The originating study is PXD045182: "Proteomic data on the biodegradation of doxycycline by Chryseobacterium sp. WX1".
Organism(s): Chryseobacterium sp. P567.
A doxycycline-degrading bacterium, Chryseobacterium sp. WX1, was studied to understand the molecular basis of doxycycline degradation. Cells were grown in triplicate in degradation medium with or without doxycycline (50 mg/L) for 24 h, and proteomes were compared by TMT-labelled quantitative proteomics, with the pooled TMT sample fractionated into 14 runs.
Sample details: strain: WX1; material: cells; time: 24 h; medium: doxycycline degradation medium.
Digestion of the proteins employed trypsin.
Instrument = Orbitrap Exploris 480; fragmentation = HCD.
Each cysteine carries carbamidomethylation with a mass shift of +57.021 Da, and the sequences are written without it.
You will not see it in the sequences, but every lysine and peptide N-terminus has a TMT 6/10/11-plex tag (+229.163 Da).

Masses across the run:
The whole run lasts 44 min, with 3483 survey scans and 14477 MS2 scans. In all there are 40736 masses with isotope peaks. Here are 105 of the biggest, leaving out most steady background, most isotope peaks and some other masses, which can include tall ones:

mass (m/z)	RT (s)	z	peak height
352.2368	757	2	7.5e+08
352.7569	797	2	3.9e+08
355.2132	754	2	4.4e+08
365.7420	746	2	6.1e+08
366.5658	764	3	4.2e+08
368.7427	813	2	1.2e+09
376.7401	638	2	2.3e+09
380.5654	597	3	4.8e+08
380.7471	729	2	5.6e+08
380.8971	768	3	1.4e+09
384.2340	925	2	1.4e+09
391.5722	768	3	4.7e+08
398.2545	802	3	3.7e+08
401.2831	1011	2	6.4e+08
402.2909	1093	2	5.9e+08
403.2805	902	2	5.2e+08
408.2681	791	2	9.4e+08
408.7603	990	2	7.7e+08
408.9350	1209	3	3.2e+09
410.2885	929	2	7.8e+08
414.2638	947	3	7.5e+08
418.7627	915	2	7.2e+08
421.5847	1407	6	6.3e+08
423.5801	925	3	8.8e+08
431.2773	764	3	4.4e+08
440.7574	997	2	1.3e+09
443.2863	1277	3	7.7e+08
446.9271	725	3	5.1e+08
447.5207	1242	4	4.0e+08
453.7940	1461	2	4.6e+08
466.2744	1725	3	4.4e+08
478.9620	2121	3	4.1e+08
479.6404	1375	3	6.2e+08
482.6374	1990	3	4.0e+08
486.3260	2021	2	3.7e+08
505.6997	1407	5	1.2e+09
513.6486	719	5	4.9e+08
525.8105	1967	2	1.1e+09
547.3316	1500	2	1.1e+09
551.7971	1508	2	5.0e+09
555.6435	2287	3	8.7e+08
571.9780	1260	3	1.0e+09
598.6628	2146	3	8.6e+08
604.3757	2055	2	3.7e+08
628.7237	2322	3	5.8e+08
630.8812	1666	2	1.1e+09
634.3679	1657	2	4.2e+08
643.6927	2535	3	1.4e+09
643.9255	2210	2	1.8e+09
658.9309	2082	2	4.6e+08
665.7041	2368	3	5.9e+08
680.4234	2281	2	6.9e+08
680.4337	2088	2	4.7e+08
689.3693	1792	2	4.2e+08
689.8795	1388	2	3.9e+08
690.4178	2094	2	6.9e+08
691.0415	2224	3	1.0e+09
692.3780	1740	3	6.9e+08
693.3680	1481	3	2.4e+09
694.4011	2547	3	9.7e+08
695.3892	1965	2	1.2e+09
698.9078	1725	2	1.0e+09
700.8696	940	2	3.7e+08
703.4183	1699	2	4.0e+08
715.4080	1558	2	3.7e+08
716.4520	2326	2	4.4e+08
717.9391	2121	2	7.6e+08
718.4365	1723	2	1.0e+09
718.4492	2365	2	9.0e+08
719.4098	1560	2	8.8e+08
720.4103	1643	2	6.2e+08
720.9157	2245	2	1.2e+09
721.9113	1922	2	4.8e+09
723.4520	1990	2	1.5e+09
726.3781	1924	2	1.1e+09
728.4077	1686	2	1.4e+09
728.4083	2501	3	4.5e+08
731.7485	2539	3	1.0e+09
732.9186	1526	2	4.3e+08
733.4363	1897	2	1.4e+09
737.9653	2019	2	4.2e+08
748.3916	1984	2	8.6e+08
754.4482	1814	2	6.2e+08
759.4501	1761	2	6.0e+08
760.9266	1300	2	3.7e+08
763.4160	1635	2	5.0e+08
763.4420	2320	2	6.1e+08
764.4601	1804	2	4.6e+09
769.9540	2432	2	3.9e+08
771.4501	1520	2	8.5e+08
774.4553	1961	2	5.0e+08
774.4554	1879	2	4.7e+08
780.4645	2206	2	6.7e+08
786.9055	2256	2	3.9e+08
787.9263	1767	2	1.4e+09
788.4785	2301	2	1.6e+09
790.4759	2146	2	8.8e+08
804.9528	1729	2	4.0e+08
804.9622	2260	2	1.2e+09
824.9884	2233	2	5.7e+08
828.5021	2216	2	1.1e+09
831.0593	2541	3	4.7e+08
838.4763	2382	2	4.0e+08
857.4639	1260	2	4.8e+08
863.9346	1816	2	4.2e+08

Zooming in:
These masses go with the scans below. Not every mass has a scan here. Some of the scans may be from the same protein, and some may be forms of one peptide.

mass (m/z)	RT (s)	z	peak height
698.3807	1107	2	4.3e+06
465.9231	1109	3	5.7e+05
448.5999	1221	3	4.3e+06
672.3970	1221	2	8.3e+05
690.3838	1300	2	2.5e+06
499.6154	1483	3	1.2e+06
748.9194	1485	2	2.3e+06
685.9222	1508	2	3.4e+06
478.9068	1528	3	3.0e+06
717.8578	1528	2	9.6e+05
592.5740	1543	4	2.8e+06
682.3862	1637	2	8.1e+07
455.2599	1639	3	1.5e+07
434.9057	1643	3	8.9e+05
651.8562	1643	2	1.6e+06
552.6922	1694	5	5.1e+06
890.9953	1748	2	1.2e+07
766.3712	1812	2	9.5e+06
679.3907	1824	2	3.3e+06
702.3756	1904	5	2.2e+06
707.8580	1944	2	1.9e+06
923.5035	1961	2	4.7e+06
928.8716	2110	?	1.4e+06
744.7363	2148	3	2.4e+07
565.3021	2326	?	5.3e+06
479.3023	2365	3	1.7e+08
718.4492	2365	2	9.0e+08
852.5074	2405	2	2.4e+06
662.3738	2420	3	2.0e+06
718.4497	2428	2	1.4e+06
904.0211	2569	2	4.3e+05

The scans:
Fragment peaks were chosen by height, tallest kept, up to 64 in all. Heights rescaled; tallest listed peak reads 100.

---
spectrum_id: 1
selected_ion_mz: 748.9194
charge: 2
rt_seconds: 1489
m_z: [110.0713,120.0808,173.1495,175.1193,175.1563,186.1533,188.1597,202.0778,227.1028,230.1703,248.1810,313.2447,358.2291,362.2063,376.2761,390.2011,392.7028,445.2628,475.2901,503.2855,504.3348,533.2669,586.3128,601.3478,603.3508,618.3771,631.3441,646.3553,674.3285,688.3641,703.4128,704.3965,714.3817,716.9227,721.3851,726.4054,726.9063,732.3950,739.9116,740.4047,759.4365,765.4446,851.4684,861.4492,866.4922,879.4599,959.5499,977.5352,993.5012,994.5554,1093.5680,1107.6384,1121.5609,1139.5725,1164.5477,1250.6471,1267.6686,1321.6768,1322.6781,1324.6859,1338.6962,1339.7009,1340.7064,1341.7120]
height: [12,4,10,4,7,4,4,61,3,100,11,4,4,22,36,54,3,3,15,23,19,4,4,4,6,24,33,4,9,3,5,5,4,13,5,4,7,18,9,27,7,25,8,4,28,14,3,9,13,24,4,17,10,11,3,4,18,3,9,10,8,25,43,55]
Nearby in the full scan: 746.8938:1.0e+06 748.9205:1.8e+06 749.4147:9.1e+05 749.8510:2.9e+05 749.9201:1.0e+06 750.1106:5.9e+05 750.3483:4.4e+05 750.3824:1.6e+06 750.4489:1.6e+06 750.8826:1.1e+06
Best candidate: CIQTFNQK [high]
Protein: Uncharacterized protein (EU348_03080, A0A411DII8, Chryseobacterium indologenes)
Ion assignments: y1 +K at 376.2761; y2 +Q at 504.3348; y3 +N at 618.3771; y4 +F at 765.4446; y5 +T at 866.4922; y6 +Q at 994.5554; y7 +I at 1107.6384; b1 +C at 390.2011; b2 +I at 503.2855; b3 +Q at 631.3441; b4 +T at 732.3950; b5 +F at 879.4599; b6 +N at 993.5012; b7 +Q at 1121.5609; y3-NH3 at 601.3478; y6-NH3 at 977.5352; b4-H2O at 714.3817; b5-H2O at 861.4492; a1 at 362.2063; a2 at 475.2901; a3 at 603.3508; a4 at 704.3965; a5 at 851.4684; a7 at 1093.5680; prec-H2O++ at 739.9116; prec-NH3++ at 740.4047; F immonium at 120.0808; tag ion at 230.1703

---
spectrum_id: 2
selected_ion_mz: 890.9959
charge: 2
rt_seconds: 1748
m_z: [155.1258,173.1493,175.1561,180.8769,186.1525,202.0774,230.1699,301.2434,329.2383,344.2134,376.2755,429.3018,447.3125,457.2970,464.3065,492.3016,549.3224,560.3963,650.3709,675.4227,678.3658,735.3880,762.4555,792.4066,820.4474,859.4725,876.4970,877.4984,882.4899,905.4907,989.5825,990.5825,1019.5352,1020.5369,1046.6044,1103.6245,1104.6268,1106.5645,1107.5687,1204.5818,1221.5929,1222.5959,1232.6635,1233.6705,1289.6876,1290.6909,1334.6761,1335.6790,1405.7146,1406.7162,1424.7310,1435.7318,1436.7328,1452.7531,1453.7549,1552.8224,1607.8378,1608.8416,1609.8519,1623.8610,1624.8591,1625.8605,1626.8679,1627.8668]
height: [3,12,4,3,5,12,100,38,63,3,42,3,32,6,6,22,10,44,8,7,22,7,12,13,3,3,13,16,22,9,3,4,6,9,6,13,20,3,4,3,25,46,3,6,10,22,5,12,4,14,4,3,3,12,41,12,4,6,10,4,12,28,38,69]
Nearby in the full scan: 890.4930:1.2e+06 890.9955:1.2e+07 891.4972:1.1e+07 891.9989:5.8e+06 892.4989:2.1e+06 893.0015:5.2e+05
Best candidate: VYGEGGLNSDIAK [high]
Protein: TlpA family protein disulfide reductase (EU348_02095, A0A411DI17, Chryseobacterium indologenes)
Ion assignments: y1 +K at 376.2755; y2 +A at 447.3125; y3 +I at 560.3963; y4 +D at 675.4227; y5 +S at 762.4555; y6 +N at 876.4970; y7 +L at 989.5825; y8 +G at 1046.6044; y9 +G at 1103.6245; y10 +E at 1232.6635; y11 +G at 1289.6876; y12 +Y at 1452.7531; b1 +V at 329.2383; b2 +Y at 492.3016; b3 +G at 549.3224; b4 +E at 678.3658; b5 +G at 735.3880; b6 +G at 792.4066; b7 +L at 905.4907; b8 +N at 1019.5352; b9 +S at 1106.5645; b10 +D at 1221.5929; b11 +I at 1334.6761; b12 +A at 1405.7146; y2-H2O at 429.3018; y6-NH3 at 859.4725; y12-NH3 at 1435.7318; a1 at 301.2434; a2 at 464.3065; a4 at 650.3709; a7 at 877.4984; prec-NH3++ at 882.4899; tag ion at 230.1699; y12-NH3 13C at 1436.7328

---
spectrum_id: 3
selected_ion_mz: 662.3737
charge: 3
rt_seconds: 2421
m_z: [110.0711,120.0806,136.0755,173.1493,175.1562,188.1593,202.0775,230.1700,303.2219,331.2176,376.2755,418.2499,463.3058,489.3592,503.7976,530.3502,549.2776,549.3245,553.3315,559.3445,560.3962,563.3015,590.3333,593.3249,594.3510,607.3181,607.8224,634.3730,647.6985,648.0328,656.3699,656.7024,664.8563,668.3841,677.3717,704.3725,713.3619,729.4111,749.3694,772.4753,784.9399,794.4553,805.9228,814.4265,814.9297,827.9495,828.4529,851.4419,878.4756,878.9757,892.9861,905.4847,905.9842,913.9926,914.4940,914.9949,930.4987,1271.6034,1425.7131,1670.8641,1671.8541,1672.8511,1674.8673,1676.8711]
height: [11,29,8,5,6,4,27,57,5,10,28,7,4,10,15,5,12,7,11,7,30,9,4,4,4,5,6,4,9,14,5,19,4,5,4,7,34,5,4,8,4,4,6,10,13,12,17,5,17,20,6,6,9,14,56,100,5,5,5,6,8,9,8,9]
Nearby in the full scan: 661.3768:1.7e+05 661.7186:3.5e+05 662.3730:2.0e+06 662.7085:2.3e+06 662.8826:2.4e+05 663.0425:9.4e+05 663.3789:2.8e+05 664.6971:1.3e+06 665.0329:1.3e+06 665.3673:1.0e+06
Best candidate: TSATNFLLNPDALK with a sodium ion in place of a proton (+21.982 Da); the site is not settled [fairly high]
Protein: Dipeptidyl-peptidase (EU348_18435, A0A411DRR5, Chryseobacterium indologenes)
Ion assignments: y1 +K at 376.2755; y2 +L at 489.3592; y3 +A at 560.3962; y5 +PD(na) at 794.4553; y13++ at 827.9495; b1 +T at 331.2176; b2 +S at 418.2499; b4 +AT at 590.3333; b5 +N at 704.3725; b6 +F at 851.4419; b11 at 1425.7131; a1 at 303.2219; prec-H2O+++ at 656.3699; prec-NH3+++ at 656.7024; F immonium at 120.0806; tag ion at 230.1700; y13++ 13C at 828.4529

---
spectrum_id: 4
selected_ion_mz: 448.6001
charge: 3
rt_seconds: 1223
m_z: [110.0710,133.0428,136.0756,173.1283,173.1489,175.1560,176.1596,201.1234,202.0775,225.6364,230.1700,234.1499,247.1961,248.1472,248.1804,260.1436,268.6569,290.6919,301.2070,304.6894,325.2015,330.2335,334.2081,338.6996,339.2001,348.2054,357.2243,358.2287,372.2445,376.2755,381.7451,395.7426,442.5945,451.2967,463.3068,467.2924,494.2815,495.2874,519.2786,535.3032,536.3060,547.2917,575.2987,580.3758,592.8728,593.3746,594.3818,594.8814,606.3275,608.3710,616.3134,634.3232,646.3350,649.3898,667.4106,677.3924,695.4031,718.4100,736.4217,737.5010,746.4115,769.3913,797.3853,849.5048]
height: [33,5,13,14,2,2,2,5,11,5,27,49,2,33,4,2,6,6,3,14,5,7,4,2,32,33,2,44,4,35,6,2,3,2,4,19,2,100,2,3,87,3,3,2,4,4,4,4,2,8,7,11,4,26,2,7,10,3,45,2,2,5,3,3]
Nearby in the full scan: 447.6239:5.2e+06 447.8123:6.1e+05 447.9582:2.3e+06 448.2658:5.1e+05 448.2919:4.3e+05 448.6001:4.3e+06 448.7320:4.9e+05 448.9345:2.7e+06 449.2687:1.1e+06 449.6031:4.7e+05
Best candidate: QHLSICK [high]
Protein: Aminotransferase class I/II-fold pyridoxal phosphate-dependent enzyme (EG352_04965, A0AAD0YU44, Chryseobacterium indologenes)
Ion assignments: y1 +K at 376.2755; y2 +C at 536.3060; y2++ at 268.6569; y3 +I at 649.3898; y3++ at 325.2015; y4 +S at 736.4217; y5 +L at 849.5048; b1 +Q at 358.2287; b2 +H at 495.2874; b2++ at 248.1472; b3 +L at 608.3710; b3++ at 304.6894; b4 +S at 695.4031; b4++ at 348.2054; y2-NH3 at 519.2786; y2-NH3++ at 260.1436; y4-H2O at 718.4100; b4-H2O at 677.3924; b4-H2O++ at 339.2001; b5-H2O++ at 395.7426; a1 at 330.2335; a2 at 467.2924; a3 at 580.3758; a4 at 667.4106; prec-H2O+++ at 442.5945; int(LS-CO) at 173.1283; int(LS) at 201.1234; H immonium at 110.0710; C(cam) immonium at 133.0428; tag ion at 230.1700

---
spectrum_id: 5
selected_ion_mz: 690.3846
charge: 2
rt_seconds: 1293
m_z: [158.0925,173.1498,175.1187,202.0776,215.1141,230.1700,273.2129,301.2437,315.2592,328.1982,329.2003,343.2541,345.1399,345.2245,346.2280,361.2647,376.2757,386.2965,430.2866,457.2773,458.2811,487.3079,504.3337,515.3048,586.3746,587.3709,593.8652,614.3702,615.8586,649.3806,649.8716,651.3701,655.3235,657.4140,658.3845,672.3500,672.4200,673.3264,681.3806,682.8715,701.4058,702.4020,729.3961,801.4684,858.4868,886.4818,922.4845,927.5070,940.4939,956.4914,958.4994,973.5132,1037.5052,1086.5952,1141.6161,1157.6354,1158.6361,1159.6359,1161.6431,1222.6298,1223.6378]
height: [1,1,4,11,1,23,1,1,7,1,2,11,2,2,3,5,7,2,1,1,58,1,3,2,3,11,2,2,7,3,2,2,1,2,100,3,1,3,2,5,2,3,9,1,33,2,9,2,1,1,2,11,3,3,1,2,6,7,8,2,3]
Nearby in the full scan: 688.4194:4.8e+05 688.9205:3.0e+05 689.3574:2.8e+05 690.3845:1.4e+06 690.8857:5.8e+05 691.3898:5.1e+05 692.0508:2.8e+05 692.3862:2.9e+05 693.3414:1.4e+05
Best candidate: LN(deam)GVDM(ox)QK [high]
Protein: Dipeptidyl-peptidase (EU348_18435, A0A411DRR5, Chryseobacterium indologenes)
Ion assignments: y1 +K at 376.2757; y2 +Q at 504.3337; y3 +M(ox) at 651.3701; y6 +GVD at 922.4845; y7 +N(deam) at 1037.5052; b1 +L at 343.2541; b2 +N(deam) at 458.2811; b3 +G at 515.3048; b4 +V at 614.3702; b5 +D at 729.3961; y3-CH4SO at 587.3709; y4-CH4SO at 702.4020; y5-CH4SO at 801.4684; y6-CH4SO at 858.4868; y7-CH4SO at 973.5132; b7-CH4SO at 940.4939; a1 at 315.2592; a2 at 430.2866; a3 at 487.3079; a4 at 586.3746; a5 at 701.4058; prec-CH4SO++ at 658.3845; prec-H2O++ at 681.3806; tag ion at 230.1700

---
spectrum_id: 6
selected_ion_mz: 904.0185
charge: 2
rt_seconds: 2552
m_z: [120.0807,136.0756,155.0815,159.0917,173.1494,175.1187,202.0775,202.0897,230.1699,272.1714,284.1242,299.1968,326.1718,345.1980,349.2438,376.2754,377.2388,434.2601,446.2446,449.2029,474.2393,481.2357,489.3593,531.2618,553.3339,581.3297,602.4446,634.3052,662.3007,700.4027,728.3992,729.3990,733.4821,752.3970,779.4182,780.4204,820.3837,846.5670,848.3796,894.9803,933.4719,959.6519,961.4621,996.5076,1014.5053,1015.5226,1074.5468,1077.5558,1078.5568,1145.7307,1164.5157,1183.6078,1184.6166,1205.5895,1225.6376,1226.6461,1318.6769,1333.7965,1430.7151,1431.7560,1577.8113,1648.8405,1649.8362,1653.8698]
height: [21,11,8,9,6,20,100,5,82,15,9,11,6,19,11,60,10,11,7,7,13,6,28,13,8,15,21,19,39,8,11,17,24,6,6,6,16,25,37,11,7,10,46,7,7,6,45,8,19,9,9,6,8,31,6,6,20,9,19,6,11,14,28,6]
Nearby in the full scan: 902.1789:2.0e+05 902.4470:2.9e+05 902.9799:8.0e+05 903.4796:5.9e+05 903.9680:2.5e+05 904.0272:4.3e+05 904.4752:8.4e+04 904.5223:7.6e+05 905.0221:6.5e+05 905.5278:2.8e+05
Best candidate: DEGMWLLMLIK [high]
Protein: Dipeptidyl-peptidase (EU348_18435, A0A411DRR5, Chryseobacterium indologenes)
Ion assignments: y1 +K at 376.2754; y2 +I at 489.3593; y3 +L at 602.4446; y4 +M at 733.4821; y5 +L at 846.5670; y6 +L at 959.6519; y7 +W at 1145.7307; y9 +GM at 1333.7965; b1 +D at 345.1980; b2 +E at 474.2393; b3 +G at 531.2618; b4 +M at 662.3007; b5 +W at 848.3796; b6 +L at 961.4621; b7 +L at 1074.5468; b8 +M at 1205.5895; b9 +L at 1318.6769; b10 +I at 1431.7560; a2 at 446.2446; a4 at 634.3052; a5 at 820.3837; a6 at 933.4719; W immonium at 159.0917; tag ion at 230.1699

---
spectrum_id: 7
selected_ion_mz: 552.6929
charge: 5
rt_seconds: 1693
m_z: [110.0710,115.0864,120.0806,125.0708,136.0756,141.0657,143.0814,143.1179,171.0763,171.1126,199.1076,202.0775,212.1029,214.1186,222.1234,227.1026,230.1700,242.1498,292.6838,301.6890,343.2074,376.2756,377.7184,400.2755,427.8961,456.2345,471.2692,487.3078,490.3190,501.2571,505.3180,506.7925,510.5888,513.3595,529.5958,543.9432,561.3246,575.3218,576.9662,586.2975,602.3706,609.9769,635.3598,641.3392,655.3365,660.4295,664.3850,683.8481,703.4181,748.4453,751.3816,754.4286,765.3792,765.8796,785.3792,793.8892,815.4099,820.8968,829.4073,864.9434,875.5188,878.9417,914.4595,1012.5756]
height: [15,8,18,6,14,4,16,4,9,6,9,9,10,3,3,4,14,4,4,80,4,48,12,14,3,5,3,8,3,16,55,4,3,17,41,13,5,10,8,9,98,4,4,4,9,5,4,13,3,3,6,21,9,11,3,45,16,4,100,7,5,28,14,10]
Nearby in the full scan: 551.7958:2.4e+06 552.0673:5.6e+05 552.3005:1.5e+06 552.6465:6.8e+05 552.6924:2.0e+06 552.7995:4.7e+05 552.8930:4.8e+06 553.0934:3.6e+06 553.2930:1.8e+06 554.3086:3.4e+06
Best candidate: GLIFTNHHCGYGAVAAASTPEK [high]
Protein: Dipeptidyl-peptidase (EU348_18435, A0A411DRR5, Chryseobacterium indologenes)
Ion assignments: y1 +K at 376.2756; y2 +E at 505.3180; y3 +P at 602.3706; y3++ at 301.6890; y4 +T at 703.4181; b2 +GL at 400.2755; b3 +I at 513.3595; b4 +F at 660.4295; b6 +TN at 875.5188; b7 +H at 1012.5756; b7++ at 506.7925; b8++ +H at 575.3218; b9++ +C at 655.3365; b10++ +G at 683.8481; b10+++ at 456.2345; b11++ +Y at 765.3792; b11+++ at 510.5888; b12++ +G at 793.8892; b12+++ at 529.5958; b13++ +A at 829.4073; b14++ +V at 878.9417; b14+++ at 586.2975; b15++ +A at 914.4595; b15+++ at 609.9769; y2-H2O at 487.3078; y3-H2O++ at 292.6838; y4-H2O++ at 343.2074; b12-NH3++ at 785.3792; b13-NH3++ at 820.8968; int(AA-CO) at 115.0864; int(AA) at 143.0814; int(AV-CO) at 143.1179; int(AV) at 171.1126; int(TP) at 199.1076; int(AAA) at 214.1186; int(PE) at 227.1026; int(AVA) at 242.1498; H immonium at 110.0710; F immonium at 120.0806; Y immonium at 136.0756; tag ion at 230.1700; b11++ 13C at 765.8796

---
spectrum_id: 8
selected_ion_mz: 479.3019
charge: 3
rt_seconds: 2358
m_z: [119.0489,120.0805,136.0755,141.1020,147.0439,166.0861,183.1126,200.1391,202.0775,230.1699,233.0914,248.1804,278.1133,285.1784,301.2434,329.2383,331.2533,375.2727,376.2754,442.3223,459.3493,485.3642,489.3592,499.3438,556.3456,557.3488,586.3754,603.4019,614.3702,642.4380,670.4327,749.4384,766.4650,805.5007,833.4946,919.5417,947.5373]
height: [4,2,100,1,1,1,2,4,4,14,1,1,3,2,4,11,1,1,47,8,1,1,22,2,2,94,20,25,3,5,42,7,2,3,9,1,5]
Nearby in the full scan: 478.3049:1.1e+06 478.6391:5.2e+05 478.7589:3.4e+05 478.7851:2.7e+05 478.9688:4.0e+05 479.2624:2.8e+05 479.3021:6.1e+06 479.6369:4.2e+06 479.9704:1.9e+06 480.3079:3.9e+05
Best candidate: VIDLYNLK [high]
Protein: Dipeptidyl-peptidase (EU348_18435, A0A411DRR5, Chryseobacterium indologenes)
Ion assignments: y1 +K at 376.2754; y2 +L at 489.3592; y3 +N at 603.4019; y4 +Y at 766.4650; b1 +V at 329.2383; b2 +I at 442.3223; b3 +D at 557.3488; b4 +L at 670.4327; b5 +Y at 833.4946; b6 +N at 947.5373; y3-NH3 at 586.3754; y4-NH3 at 749.4384; a1 at 301.2434; a4 at 642.4380; a5 at 805.5007; a6 at 919.5417; int(YN) at 278.1133; Y immonium at 136.0755; tag ion at 230.1699

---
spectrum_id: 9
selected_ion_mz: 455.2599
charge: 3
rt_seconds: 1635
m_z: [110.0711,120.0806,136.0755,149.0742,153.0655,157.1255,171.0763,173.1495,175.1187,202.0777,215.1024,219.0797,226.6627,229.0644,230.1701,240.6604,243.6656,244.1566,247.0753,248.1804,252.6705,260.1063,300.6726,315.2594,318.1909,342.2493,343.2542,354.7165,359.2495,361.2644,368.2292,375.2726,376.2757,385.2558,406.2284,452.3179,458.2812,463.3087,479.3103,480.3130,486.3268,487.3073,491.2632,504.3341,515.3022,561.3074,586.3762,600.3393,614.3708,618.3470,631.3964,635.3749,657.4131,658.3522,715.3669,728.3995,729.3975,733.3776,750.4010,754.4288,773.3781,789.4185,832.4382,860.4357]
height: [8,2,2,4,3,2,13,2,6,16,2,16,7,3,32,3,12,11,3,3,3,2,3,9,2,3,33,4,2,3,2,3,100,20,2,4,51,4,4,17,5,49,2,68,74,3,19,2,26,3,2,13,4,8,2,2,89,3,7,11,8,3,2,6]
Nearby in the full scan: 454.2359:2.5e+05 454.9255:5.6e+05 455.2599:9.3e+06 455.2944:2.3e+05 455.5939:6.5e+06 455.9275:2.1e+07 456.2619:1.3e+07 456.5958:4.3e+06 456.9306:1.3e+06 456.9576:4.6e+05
Compared with scan 5, this peptide measures about 16.00 Da lighter. Recurring here: scan 5's b1, b2, b3, b4, b5, y1 and y2. Shifted by that mass: scan 5's y3 to 635.3749.
Best candidate: LN(deam)GVDMQK [high]
Protein: Dipeptidyl-peptidase (EU348_18435, A0A411DRR5, Chryseobacterium indologenes)
Ion assignments: y1 +K at 376.2757; y2 +Q at 504.3341; y2++ at 252.6705; y3 +M at 635.3749; y3++ at 318.1909; y4 +D at 750.4010; b1 +L at 343.2542; b2 +N(deam) at 458.2812; b3 +G at 515.3022; b4 +V at 614.3708; b5 +D at 729.3975; b6 +M at 860.4357; y1-NH3 at 359.2495; y2-H2O at 486.3268; y2-NH3++ at 244.1566; y3-NH3 at 618.3470; y4-NH3 at 733.3776; y5-NH3 at 832.4382; a1 at 315.2594; a3 at 487.3073; a4 at 586.3762; int(VD) at 215.1024; int(DM-CO) at 219.0797; int(DM) at 247.0753; int(MQ) at 260.1063; tag ion at 230.1701

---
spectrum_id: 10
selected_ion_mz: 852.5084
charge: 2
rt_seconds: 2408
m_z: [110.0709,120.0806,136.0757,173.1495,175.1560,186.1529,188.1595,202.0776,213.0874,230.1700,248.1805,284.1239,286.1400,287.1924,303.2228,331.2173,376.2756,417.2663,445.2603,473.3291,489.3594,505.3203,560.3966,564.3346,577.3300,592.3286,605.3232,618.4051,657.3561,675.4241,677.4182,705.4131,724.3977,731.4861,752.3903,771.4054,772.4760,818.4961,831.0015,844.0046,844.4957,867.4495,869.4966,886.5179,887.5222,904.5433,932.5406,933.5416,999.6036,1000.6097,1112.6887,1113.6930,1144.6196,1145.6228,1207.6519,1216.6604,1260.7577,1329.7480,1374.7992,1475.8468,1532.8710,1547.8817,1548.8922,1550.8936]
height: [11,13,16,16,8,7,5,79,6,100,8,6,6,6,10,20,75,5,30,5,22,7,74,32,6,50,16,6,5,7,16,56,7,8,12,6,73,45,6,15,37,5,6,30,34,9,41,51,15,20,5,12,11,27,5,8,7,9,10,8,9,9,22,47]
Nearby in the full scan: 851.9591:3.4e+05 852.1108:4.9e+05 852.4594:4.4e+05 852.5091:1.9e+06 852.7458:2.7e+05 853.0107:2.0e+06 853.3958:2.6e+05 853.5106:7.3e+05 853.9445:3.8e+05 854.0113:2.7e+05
Against scan 3, the neutral mass is about 281.10 Da lighter. Shared peaks include scan 3's b1, y1, y2 and y3. Moved by the same mass: that scan's b11 to 1144.6196 (b8 here).
Best candidate: TNFLLNPDALK [high]
Protein: Dipeptidyl-peptidase (EU348_18435, A0A411DRR5, Chryseobacterium indologenes)
Ion assignments: y1 +K at 376.2756; y2 +L at 489.3594; y3 +A at 560.3966; y4 +D at 675.4241; y5 +P at 772.4760; y6 +N at 886.5179; y7 +L at 999.6036; y8 +L at 1112.6887; b1 +T at 331.2173; b2 +N at 445.2603; b3 +F at 592.3286; b4 +L at 705.4131; b5 +L at 818.4961; b6 +N at 932.5406; b8 +PD at 1144.6196; y6-NH3 at 869.4966; a1 at 303.2228; a2 at 417.2663; a3 at 564.3346; a4 at 677.4182; a6 at 904.5433; int(PD) at 213.0874; int(PDA) at 284.1239; F immonium at 120.0806; tag ion at 230.1700; y6 13C at 887.5222

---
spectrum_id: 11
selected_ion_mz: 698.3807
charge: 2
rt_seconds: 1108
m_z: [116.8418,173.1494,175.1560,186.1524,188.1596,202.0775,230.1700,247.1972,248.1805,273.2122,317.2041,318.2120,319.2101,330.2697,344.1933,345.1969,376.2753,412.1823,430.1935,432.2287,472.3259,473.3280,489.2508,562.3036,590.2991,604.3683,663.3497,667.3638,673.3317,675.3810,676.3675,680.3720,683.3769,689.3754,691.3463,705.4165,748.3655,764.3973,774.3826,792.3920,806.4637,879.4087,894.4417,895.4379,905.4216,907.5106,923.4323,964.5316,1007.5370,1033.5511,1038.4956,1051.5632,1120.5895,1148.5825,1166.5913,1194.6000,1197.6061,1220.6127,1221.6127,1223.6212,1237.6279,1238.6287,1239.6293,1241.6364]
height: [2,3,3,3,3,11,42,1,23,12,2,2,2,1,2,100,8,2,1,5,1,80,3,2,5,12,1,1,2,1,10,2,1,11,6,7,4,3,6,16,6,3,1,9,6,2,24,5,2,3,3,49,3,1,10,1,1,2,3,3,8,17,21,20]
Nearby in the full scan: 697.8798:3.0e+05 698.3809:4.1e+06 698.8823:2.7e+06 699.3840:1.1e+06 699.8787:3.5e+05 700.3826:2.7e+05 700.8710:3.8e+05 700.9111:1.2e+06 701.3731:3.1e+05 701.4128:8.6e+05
Best candidate: N(deam)SGTTTMPK [high]
Protein: Dipeptidyl-peptidase (EU348_18435, A0A411DRR5, Chryseobacterium indologenes)
Ion assignments: y1 +K at 376.2753; y2 +P at 473.3280; y3 +M at 604.3683; y4 +T at 705.4165; y5 +T at 806.4637; y6 +T at 907.5106; y7 +G at 964.5316; y8 +S at 1051.5632; b1 +N(deam) at 345.1969; b2 +S at 432.2287; b3 +G at 489.2508; b4 +T at 590.2991; b5 +T at 691.3463; b6 +T at 792.3920; b7 +M at 923.4323; y8-H2O at 1033.5511; b5-H2O at 673.3317; b6-H2O at 774.3826; b7-H2O at 905.4216; a1 at 317.2041; a4 at 562.3036; a5 at 663.3497; a6 at 764.3973; a7 at 895.4379; prec-H2O++ at 689.3754; tag ion at 230.1700

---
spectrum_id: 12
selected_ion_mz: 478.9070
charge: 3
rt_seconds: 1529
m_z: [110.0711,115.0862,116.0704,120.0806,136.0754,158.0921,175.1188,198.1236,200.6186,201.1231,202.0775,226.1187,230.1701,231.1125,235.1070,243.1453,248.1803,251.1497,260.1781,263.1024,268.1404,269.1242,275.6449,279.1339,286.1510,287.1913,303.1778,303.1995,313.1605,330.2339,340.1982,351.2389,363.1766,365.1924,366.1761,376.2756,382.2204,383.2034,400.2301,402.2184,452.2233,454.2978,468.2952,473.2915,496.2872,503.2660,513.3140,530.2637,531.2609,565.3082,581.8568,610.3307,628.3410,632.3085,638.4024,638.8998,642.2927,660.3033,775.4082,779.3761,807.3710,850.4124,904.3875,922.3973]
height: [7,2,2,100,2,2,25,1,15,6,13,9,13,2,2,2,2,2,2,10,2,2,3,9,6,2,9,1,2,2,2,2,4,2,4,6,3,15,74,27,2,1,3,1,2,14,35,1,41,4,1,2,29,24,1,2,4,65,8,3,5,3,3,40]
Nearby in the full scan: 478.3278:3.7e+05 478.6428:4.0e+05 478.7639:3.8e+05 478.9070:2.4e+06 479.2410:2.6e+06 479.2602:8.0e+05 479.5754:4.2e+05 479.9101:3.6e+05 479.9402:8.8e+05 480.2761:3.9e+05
Best candidate: GDEEFDLPQR [high]
Protein: Dipeptidyl-peptidase (EU348_18435, A0A411DRR5, Chryseobacterium indologenes)
Ion assignments: y1 +R at 175.1188; y2 +Q at 303.1778; y3 +P at 400.2301; y3++ at 200.6186; y4 +L at 513.3140; y5 +D at 628.3410; y6 +F at 775.4082; b1 +G at 287.1913; b2 +D at 402.2184; b3 +E at 531.2609; b4 +E at 660.3033; b5 +F at 807.3710; b6 +D at 922.3973; y1-NH3 at 158.0921; y2-NH3 at 286.1510; y3-H2O at 382.2204; y3-NH3 at 383.2034; y4-NH3 at 496.2872; y5-H2O at 610.3307; b4-H2O at 642.2927; b6-H2O at 904.3875; a3 at 503.2660; a4 at 632.3085; a5 at 779.3761; int(PQ-CO) at 198.1236; int(PQ) at 226.1187; int(FD-CO) at 235.1070; int(FD) at 263.1024; F immonium at 120.0806; tag ion at 230.1701

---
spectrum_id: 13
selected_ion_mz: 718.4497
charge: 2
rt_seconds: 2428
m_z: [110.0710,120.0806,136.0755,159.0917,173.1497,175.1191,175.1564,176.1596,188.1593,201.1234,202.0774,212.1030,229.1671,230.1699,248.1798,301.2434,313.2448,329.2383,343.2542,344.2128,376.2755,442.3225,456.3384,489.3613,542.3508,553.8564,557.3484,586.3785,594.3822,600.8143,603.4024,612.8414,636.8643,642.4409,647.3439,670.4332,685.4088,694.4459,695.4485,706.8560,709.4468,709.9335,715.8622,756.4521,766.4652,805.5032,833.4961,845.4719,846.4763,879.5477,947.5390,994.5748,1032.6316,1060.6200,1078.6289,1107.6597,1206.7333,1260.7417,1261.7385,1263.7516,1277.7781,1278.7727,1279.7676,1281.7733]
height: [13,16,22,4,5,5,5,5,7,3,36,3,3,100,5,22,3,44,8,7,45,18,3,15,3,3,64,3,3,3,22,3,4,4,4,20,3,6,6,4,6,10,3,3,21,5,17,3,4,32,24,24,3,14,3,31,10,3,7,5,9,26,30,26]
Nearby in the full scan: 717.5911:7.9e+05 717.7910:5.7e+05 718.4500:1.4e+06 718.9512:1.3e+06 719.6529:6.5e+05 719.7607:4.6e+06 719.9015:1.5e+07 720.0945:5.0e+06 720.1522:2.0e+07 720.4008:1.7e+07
Same neutral mass as scan 8, at another charge. Shared peaks include that scan's b3, b4, b5, b6, y1, y2, y3 and y4.
Best candidate: VIDLYNLK [high]
Protein: Dipeptidyl-peptidase (EU348_18435, A0A411DRR5, Chryseobacterium indologenes)
Ion assignments: y1 +K at 376.2755; y2 +L at 489.3613; y3 +N at 603.4024; y4 +Y at 766.4652; y5 +L at 879.5477; y6 +D at 994.5748; y7 +I at 1107.6597; b1 +V at 329.2383; b2 +I at 442.3225; b3 +D at 557.3484; b4 +L at 670.4332; b5 +Y at 833.4961; b6 +N at 947.5390; b7 +L at 1060.6200; y3-NH3 at 586.3785; a1 at 301.2434; a4 at 642.4409; a5 at 805.5032; a7 at 1032.6316; prec-H2O++ at 709.4468; prec-NH3++ at 709.9335; Y immonium at 136.0755; tag ion at 230.1699

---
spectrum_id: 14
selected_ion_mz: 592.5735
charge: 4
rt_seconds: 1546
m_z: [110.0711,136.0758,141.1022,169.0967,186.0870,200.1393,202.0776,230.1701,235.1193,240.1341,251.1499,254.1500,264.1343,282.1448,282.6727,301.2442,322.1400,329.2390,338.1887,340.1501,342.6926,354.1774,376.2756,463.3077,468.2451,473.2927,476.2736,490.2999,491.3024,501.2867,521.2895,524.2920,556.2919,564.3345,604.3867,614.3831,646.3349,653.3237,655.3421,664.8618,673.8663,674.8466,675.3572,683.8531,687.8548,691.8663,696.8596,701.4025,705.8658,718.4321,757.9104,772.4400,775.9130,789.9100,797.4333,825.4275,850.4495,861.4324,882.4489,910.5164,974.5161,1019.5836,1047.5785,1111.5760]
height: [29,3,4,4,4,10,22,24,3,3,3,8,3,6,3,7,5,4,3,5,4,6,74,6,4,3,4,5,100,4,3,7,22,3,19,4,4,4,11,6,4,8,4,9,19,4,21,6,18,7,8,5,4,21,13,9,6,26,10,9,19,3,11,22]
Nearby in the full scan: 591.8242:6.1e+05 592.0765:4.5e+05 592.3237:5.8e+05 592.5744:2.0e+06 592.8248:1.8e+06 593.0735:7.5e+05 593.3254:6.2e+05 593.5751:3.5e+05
Best candidate: VM(ox)AQADIHPTTPAANIDK [high]
Protein: TlpA family protein disulfide reductase (EU348_02095, A0A411DI17, Chryseobacterium indologenes)
Ion assignments: y1 +K at 376.2756; y2 +D at 491.3024; y3 +I at 604.3867; y4 +N at 718.4321; b1 +V at 329.2390; b2 +M(ox) at 476.2736; b6 at 861.4324; b7 +I at 974.5161; b8 +H at 1111.5760; b8++ at 556.2919; b10++ +PT at 655.3421; b11++ +T at 705.8658; b13++ +PA at 789.9100; b14++ +A at 825.4275; b15++ +N at 882.4489; y2-H2O at 473.2927; y4-NH3 at 701.4025; y5-NH3 at 772.4400; y8-NH3++ at 521.2895; b6-CH4SO at 797.4333; b7-CH4SO at 910.5164; b8-CH4SO at 1047.5785; b10-H2O++ at 646.3349; b11-H2O++ at 696.8596; a1 at 301.2442; int(PA-CO) at 141.1022; int(PA) at 169.0967; int(AN) at 186.0870; int(HP) at 235.1193; int(PAA) at 240.1341; int(IH) at 251.1499; int(PAAN) at 354.1774; int(PTTPA) at 468.2451; H immonium at 110.0711; tag ion at 230.1701

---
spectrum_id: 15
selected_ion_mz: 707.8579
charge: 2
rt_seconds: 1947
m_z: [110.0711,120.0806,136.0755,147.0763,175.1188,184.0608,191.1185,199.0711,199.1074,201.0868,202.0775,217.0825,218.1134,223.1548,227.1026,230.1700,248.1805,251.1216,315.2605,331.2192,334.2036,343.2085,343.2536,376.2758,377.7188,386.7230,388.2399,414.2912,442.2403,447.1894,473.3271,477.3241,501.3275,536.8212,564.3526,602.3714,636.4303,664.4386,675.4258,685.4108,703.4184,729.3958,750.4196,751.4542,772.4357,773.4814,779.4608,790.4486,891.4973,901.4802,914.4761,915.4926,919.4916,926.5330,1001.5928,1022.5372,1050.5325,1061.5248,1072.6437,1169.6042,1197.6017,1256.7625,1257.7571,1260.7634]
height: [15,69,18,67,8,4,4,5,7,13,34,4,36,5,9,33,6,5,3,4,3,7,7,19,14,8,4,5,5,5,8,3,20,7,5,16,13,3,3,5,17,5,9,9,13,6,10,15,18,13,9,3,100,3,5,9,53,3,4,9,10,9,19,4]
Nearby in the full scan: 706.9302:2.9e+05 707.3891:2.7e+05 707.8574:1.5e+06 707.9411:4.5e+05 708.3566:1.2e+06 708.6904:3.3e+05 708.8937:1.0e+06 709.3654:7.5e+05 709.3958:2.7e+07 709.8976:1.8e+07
Best candidate: TGITTSEMFAQ [high]
Protein: TlpA family protein disulfide reductase (EU348_02095, A0A411DI17, Chryseobacterium indologenes)
Ion assignments: y1 +Q at 147.0763; y2 +A at 218.1134; b1 +T at 331.2192; b2 +G at 388.2399; b3 +I at 501.3275; b4 +T at 602.3714; b5 +T at 703.4184; b6 +S at 790.4486; b7 +E at 919.4916; b8 +M at 1050.5325; b9 +F at 1197.6017; y2-NH3 at 201.0868; b5-H2O at 685.4108; b6-H2O at 772.4357; b7-H2O at 901.4802; a3 at 473.3271; a5 at 675.4258; a7 at 891.4973; a8 at 1022.5372; a9 at 1169.6042; int(SE-H2O) at 199.0711; int(SE) at 217.0825; F immonium at 120.0806; tag ion at 230.1700

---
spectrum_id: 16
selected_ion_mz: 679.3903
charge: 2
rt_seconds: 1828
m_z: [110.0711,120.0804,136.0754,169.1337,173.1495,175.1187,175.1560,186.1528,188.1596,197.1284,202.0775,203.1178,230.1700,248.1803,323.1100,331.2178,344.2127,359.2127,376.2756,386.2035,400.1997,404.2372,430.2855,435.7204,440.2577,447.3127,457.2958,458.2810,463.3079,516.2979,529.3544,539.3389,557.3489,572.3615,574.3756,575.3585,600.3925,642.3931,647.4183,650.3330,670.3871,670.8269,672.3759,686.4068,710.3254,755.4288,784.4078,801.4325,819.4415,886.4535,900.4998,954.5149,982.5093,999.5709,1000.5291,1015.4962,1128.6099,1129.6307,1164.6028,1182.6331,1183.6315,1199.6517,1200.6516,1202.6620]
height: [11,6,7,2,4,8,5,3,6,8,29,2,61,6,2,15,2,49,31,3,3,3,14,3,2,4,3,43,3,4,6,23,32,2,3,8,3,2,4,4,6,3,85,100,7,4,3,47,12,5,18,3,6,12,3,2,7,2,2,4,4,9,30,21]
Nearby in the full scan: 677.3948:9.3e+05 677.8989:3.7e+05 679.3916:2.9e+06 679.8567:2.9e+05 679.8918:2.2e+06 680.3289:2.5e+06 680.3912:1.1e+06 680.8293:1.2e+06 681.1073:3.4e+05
Best candidate: EVVN(deam)FYK [high]
Protein: TlpA family protein disulfide reductase (EU348_02095, A0A411DI17, Chryseobacterium indologenes)
Ion assignments: y1 +K at 376.2756; y2 +Y at 539.3389; y3 +F at 686.4068; y4 +N(deam) at 801.4325; y5 +V at 900.4998; y6 +V at 999.5709; b1 +E at 359.2127; b2 +V at 458.2810; b3 +V at 557.3489; b4 +N(deam) at 672.3759; b5 +F at 819.4415; b6 +Y at 982.5093; y4-NH3 at 784.4078; a1 at 331.2178; a2 at 430.2855; a3 at 529.3544; a6 at 954.5149; prec-H2O++ at 670.3871; F immonium at 120.0804; Y immonium at 136.0754; tag ion at 230.1700

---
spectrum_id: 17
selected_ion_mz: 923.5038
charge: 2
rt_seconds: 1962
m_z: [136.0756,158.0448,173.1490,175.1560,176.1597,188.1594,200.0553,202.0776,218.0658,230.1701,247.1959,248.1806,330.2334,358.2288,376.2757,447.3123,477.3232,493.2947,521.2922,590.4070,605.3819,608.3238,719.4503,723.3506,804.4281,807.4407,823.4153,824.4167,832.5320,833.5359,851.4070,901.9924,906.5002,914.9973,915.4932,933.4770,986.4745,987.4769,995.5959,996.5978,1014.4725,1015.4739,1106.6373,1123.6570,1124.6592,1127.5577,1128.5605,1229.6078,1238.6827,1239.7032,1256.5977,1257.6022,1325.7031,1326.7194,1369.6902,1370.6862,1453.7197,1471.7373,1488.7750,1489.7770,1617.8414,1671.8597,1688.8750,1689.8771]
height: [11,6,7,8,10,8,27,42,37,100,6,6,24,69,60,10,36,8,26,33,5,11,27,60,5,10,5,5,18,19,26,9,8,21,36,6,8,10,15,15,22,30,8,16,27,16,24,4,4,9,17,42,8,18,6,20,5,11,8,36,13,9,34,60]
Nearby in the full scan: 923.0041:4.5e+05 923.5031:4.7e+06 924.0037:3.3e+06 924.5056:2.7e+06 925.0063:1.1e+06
Best candidate: QYSDQYLELTK [high]
Protein: tRNA1(Val) (adenine(37)-N6)-methyltransferase (AOB46_19280, A0A0N0IUD0, Chryseobacterium indologenes)
Ion assignments: y1 +K at 376.2757; y2 +T at 477.3232; y3 +L at 590.4070; y4 +E at 719.4503; y5 +L at 832.5320; y6 +Y at 995.5959; y7 +Q at 1123.6570; y8 +D at 1238.6827; y9 +S at 1325.7031; y10 +Y at 1488.7750; b1 +Q at 358.2288; b2 +Y at 521.2922; b3 +S at 608.3238; b4 +D at 723.3506; b5 +Q at 851.4070; b6 +Y at 1014.4725; b7 +L at 1127.5577; b8 +E at 1256.5977; b9 +L at 1369.6902; y7-NH3 at 1106.6373; a1 at 330.2334; a2 at 493.2947; a5 at 823.4153; a6 at 986.4745; prec-NH3++ at 914.9973; Y immonium at 136.0756; tag ion at 230.1701; a5 13C at 824.4167; y5 13C at 833.5359; prec-NH3++ 13C at 915.4932; a6 13C at 987.4769; y6 13C at 996.5978

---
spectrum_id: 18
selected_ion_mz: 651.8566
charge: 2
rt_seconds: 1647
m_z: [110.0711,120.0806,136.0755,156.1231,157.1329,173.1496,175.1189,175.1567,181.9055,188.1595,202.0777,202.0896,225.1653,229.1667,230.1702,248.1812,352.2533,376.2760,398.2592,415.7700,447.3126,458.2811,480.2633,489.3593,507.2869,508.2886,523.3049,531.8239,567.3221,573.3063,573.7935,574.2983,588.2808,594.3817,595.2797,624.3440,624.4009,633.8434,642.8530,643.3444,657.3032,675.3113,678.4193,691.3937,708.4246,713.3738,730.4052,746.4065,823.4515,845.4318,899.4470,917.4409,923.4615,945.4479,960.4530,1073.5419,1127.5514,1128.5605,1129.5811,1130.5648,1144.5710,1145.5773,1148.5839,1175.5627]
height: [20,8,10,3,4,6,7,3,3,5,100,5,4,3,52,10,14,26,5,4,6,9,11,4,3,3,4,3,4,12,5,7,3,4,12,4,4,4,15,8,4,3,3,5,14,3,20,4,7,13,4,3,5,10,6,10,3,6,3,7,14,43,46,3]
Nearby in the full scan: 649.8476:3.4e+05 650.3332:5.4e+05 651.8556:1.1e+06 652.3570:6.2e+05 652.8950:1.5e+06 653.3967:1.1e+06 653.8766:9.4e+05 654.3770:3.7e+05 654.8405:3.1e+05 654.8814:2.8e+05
Best candidate: IDDNFAK and a sodium ion in place of a proton (+21.982 Da), position not fixed by the fragments [fairly high]
Protein: Dipeptidyl-peptidase (EU348_18435, A0A411DRR5, Chryseobacterium indologenes)
Ion assignments: y1 +K at 376.2760; y2 +A at 447.3126; y3 +F at 594.3817; y4 +N at 708.4246; y5 +D(na) at 845.4318; y6 +D at 960.4530; b2 +ID at 458.2811; y4-NH3 at 691.3937; prec-H2O++ at 642.8530; prec-NH3++ at 643.3444; F immonium at 120.0806; tag ion at 230.1702

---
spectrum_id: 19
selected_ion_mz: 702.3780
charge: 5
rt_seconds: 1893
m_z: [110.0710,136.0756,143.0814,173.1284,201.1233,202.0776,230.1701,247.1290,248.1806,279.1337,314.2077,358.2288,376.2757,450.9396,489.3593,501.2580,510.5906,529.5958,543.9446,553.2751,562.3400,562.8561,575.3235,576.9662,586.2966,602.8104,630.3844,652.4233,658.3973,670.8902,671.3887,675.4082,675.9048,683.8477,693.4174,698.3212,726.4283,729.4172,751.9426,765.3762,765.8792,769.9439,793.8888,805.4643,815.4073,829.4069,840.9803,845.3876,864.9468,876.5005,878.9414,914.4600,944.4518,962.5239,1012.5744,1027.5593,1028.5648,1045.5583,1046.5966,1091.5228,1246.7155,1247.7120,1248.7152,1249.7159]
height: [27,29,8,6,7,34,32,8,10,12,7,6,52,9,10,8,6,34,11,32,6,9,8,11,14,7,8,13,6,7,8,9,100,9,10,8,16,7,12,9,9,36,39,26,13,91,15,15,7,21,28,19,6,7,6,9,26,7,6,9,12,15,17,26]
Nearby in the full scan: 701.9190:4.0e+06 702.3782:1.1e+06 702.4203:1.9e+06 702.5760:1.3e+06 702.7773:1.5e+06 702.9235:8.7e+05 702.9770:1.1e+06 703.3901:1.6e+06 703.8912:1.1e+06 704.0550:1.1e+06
Relative to scan 7, the neutral mass is about 748.43 Da heavier. Shared peaks include that scan's b11+++, b12++, b12+++, b13++, b14++, b14+++, b15++ and y1. Moved by the same mass, divided by the ion's charge: that scan's y3++ to 675.9048 (y7++ here).
Best candidate: GLIFTNHHCGYGAVAAASTPEKDYLK [high]
Protein: Dipeptidyl-peptidase (EU348_18435, A0A411DRR5, Chryseobacterium indologenes)
Ion assignments: y1 +K at 376.2757; y2 +L at 489.3593; y3 +Y at 652.4233; y5++ +KD at 562.8561; y7++ +PE at 675.9048; y7+++ at 450.9396; y8++ +T at 726.4283; y9++ +S at 769.9439; y10++ +A at 805.4643; y11++ +A at 840.9803; y12++ +A at 876.5005; b7 at 1012.5744; b8++ +H at 575.3235; b10++ +CG at 683.8477; b11++ +Y at 765.3762; b11+++ at 510.5906; b12++ +G at 793.8888; b12+++ at 529.5958; b13++ +A at 829.4069; b13+++ at 553.2751; b14++ +V at 878.9414; b14+++ at 586.2966; b15++ +A at 914.4600; int(AA) at 143.0814; H immonium at 110.0710; Y immonium at 136.0756; tag ion at 230.1701; b11++ 13C at 765.8792

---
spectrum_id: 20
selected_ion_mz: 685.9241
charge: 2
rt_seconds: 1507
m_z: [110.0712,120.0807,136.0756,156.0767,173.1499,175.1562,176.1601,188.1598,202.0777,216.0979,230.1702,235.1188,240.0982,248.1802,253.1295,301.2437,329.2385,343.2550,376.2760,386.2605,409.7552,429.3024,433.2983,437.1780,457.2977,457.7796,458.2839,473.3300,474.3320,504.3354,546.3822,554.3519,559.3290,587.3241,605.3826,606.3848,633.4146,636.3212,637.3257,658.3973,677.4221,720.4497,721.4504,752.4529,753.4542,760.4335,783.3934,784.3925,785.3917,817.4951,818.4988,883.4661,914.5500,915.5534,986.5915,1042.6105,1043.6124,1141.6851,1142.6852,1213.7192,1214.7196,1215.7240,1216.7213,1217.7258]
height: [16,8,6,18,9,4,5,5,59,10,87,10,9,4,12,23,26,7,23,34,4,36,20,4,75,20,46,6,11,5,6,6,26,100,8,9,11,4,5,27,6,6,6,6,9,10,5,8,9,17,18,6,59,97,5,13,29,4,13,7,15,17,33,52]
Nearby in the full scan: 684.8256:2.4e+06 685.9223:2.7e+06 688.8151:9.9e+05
Best candidate: VGAPPSSLGK [high]
Protein: Dipeptidyl-peptidase (EU348_18435, A0A411DRR5, Chryseobacterium indologenes)
Ion assignments: y1 +K at 376.2760; y2 +G at 433.2983; y3 +L at 546.3822; y4 +S at 633.4146; y5 +S at 720.4497; y6 +P at 817.4951; y7 +P at 914.5500; y7++ at 457.7796; y9 +GA at 1042.6105; b1 +V at 329.2385; b2 +G at 386.2605; b3 +A at 457.2977; b4 +P at 554.3519; a1 at 301.2437; a3 at 429.3024; tag ion at 230.1702

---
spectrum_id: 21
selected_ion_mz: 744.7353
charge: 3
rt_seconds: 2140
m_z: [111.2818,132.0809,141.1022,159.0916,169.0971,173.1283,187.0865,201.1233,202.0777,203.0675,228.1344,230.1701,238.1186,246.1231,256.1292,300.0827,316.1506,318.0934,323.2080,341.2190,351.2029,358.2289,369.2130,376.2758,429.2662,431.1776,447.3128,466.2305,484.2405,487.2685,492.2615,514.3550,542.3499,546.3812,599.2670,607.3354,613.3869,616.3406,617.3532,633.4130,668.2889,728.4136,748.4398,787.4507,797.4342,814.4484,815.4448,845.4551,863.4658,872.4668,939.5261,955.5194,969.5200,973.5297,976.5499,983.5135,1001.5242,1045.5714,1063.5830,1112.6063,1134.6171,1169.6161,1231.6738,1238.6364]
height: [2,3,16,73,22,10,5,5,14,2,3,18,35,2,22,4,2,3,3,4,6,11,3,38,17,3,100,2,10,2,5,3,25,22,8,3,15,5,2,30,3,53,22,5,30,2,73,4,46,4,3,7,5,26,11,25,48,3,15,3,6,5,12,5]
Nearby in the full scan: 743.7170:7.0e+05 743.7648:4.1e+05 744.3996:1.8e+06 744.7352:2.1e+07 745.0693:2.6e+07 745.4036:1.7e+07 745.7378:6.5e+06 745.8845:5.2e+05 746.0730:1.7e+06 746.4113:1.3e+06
Best candidate: QAIADSWPASIDDSVAK [high]
Protein: NAD-dependent epimerase (AOB46_05315, A0A0N0ZY20, Chryseobacterium indologenes)
Ion assignments: y1 +K at 376.2758; y2 +A at 447.3128; y3 +V at 546.3812; y4 +S at 633.4130; y5 +D at 748.4398; y6 +D at 863.4658; y7 +I at 976.5499; y8 +S at 1063.5830; y9 +A at 1134.6171; y10 +P at 1231.6738; y10++ at 616.3406; b1 +Q at 358.2289; b2 +A at 429.2662; b3 +I at 542.3499; b4 +A at 613.3869; b5 +D at 728.4136; b6 +S at 815.4448; b7 +W at 1001.5242; b9 +PA at 1169.6161; y6-H2O at 845.4551; y8-H2O at 1045.5714; y10-H2O++ at 607.3354; b6-H2O at 797.4342; b7-H2O at 983.5135; b10-H2O at 1238.6364; a3 at 514.3550; a6 at 787.4507; a7 at 973.5297; int(PA-CO) at 141.1022; int(PA) at 169.0971; int(SI-CO) at 173.1283; int(SI) at 201.1233; int(DS) at 203.0675; int(PAS-H2O) at 238.1186; int(PAS) at 256.1292; int(DDS-H2O) at 300.0827; int(SID) at 316.1506; int(DDS) at 318.0934; int(PASI) at 369.2130; int(SIDD) at 431.1776; int(PASID) at 484.2405; int(PASIDD) at 599.2670; W immonium at 159.0916; tag ion at 230.1701

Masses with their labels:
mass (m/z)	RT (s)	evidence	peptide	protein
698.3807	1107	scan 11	N(deam)SGTTTMPK	Dipeptidyl-peptidase (A0A411DRR5)
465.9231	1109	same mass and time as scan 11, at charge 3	N(deam)SGTTTMPK	Dipeptidyl-peptidase (A0A411DRR5)
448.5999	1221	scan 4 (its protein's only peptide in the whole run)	QHLSICK	Aminotransferase class I/II-fold pyridoxal phosphate-dependent enzyme (A0AAD0YU44) (rests on one peptide)
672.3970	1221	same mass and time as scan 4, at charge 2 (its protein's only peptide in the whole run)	QHLSICK	Aminotransferase class I/II-fold pyridoxal phosphate-dependent enzyme (A0AAD0YU44) (rests on one peptide)
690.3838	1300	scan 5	LN(deam)GVDM(ox)QK	Dipeptidyl-peptidase (A0A411DRR5)
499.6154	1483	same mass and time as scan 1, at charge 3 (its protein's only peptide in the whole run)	CIQTFNQK	Uncharacterized protein (A0A411DII8) (rests on one peptide)
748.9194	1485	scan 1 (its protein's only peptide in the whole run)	CIQTFNQK	Uncharacterized protein (A0A411DII8) (rests on one peptide)
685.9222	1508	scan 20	VGAPPSSLGK	Dipeptidyl-peptidase (A0A411DRR5)
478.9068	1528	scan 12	GDEEFDLPQR	Dipeptidyl-peptidase (A0A411DRR5)
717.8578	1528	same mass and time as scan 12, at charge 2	GDEEFDLPQR	Dipeptidyl-peptidase (A0A411DRR5)
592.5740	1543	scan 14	VM(ox)AQADIHPTTPAANIDK	TlpA family protein disulfide reductase (A0A411DI17)
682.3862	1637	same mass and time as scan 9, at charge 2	LN(deam)GVDMQK	Dipeptidyl-peptidase (A0A411DRR5)
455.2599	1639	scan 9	LN(deam)GVDMQK	Dipeptidyl-peptidase (A0A411DRR5)
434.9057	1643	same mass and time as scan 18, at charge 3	IDDNFAK, carrying a sodium ion in place of a proton (+21.982 Da) at an undetermined site	Dipeptidyl-peptidase (A0A411DRR5)
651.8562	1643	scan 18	IDDNFAK and a sodium ion in place of a proton (+21.982 Da), position not fixed by the fragments	Dipeptidyl-peptidase (A0A411DRR5)
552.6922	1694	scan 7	GLIFTNHHCGYGAVAAASTPEK	Dipeptidyl-peptidase (A0A411DRR5)
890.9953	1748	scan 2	VYGEGGLNSDIAK	TlpA family protein disulfide reductase (A0A411DI17)
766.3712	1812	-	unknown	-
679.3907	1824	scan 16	EVVN(deam)FYK	TlpA family protein disulfide reductase (A0A411DI17)
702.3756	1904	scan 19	GLIFTNHHCGYGAVAAASTPEKDYLK	Dipeptidyl-peptidase (A0A411DRR5)
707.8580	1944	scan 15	TGITTSEMFAQ	TlpA family protein disulfide reductase (A0A411DI17)
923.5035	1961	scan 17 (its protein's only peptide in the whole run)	QYSDQYLELTK	tRNA1(Val) (adenine(37)-N6)-methyltransferase (A0A0N0IUD0) (rests on one peptide)
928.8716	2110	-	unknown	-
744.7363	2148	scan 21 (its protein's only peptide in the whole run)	QAIADSWPASIDDSVAK	NAD-dependent epimerase (A0A0N0ZY20) (rests on one peptide)
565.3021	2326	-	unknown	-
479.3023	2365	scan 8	VIDLYNLK	Dipeptidyl-peptidase (A0A411DRR5)
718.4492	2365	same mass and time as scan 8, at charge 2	VIDLYNLK	Dipeptidyl-peptidase (A0A411DRR5)
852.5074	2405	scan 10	TNFLLNPDALK	Dipeptidyl-peptidase (A0A411DRR5)
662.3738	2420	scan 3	TSATNFLLNPDALK + a sodium ion in place of a proton (+21.982 Da) (site open)	Dipeptidyl-peptidase (A0A411DRR5)
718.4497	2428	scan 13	VIDLYNLK	Dipeptidyl-peptidase (A0A411DRR5)
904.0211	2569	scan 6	DEGMWLLMLIK	Dipeptidyl-peptidase (A0A411DRR5)

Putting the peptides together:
- Scans 2, 14, 15 and 16: 4 peptides of TlpA family protein disulfide reductase (EU348_02095, A0A411DI17, Chryseobacterium indologenes). These scans cover residues 255-265, 285-302, 381-387 and 420-432 of its 513 residues.
- Scans 3, 5, 6, 7, 8, 9, 10, 11, 12, 13, 18, 19 and 20: 11 peptides of Dipeptidyl-peptidase (EU348_18435, A0A411DRR5, Chryseobacterium indologenes). These scans cover residues 20-30, 32-39, 77-102, 195-204, 490-503, 530-536, 601-618 and 722-730 of its 734 residues.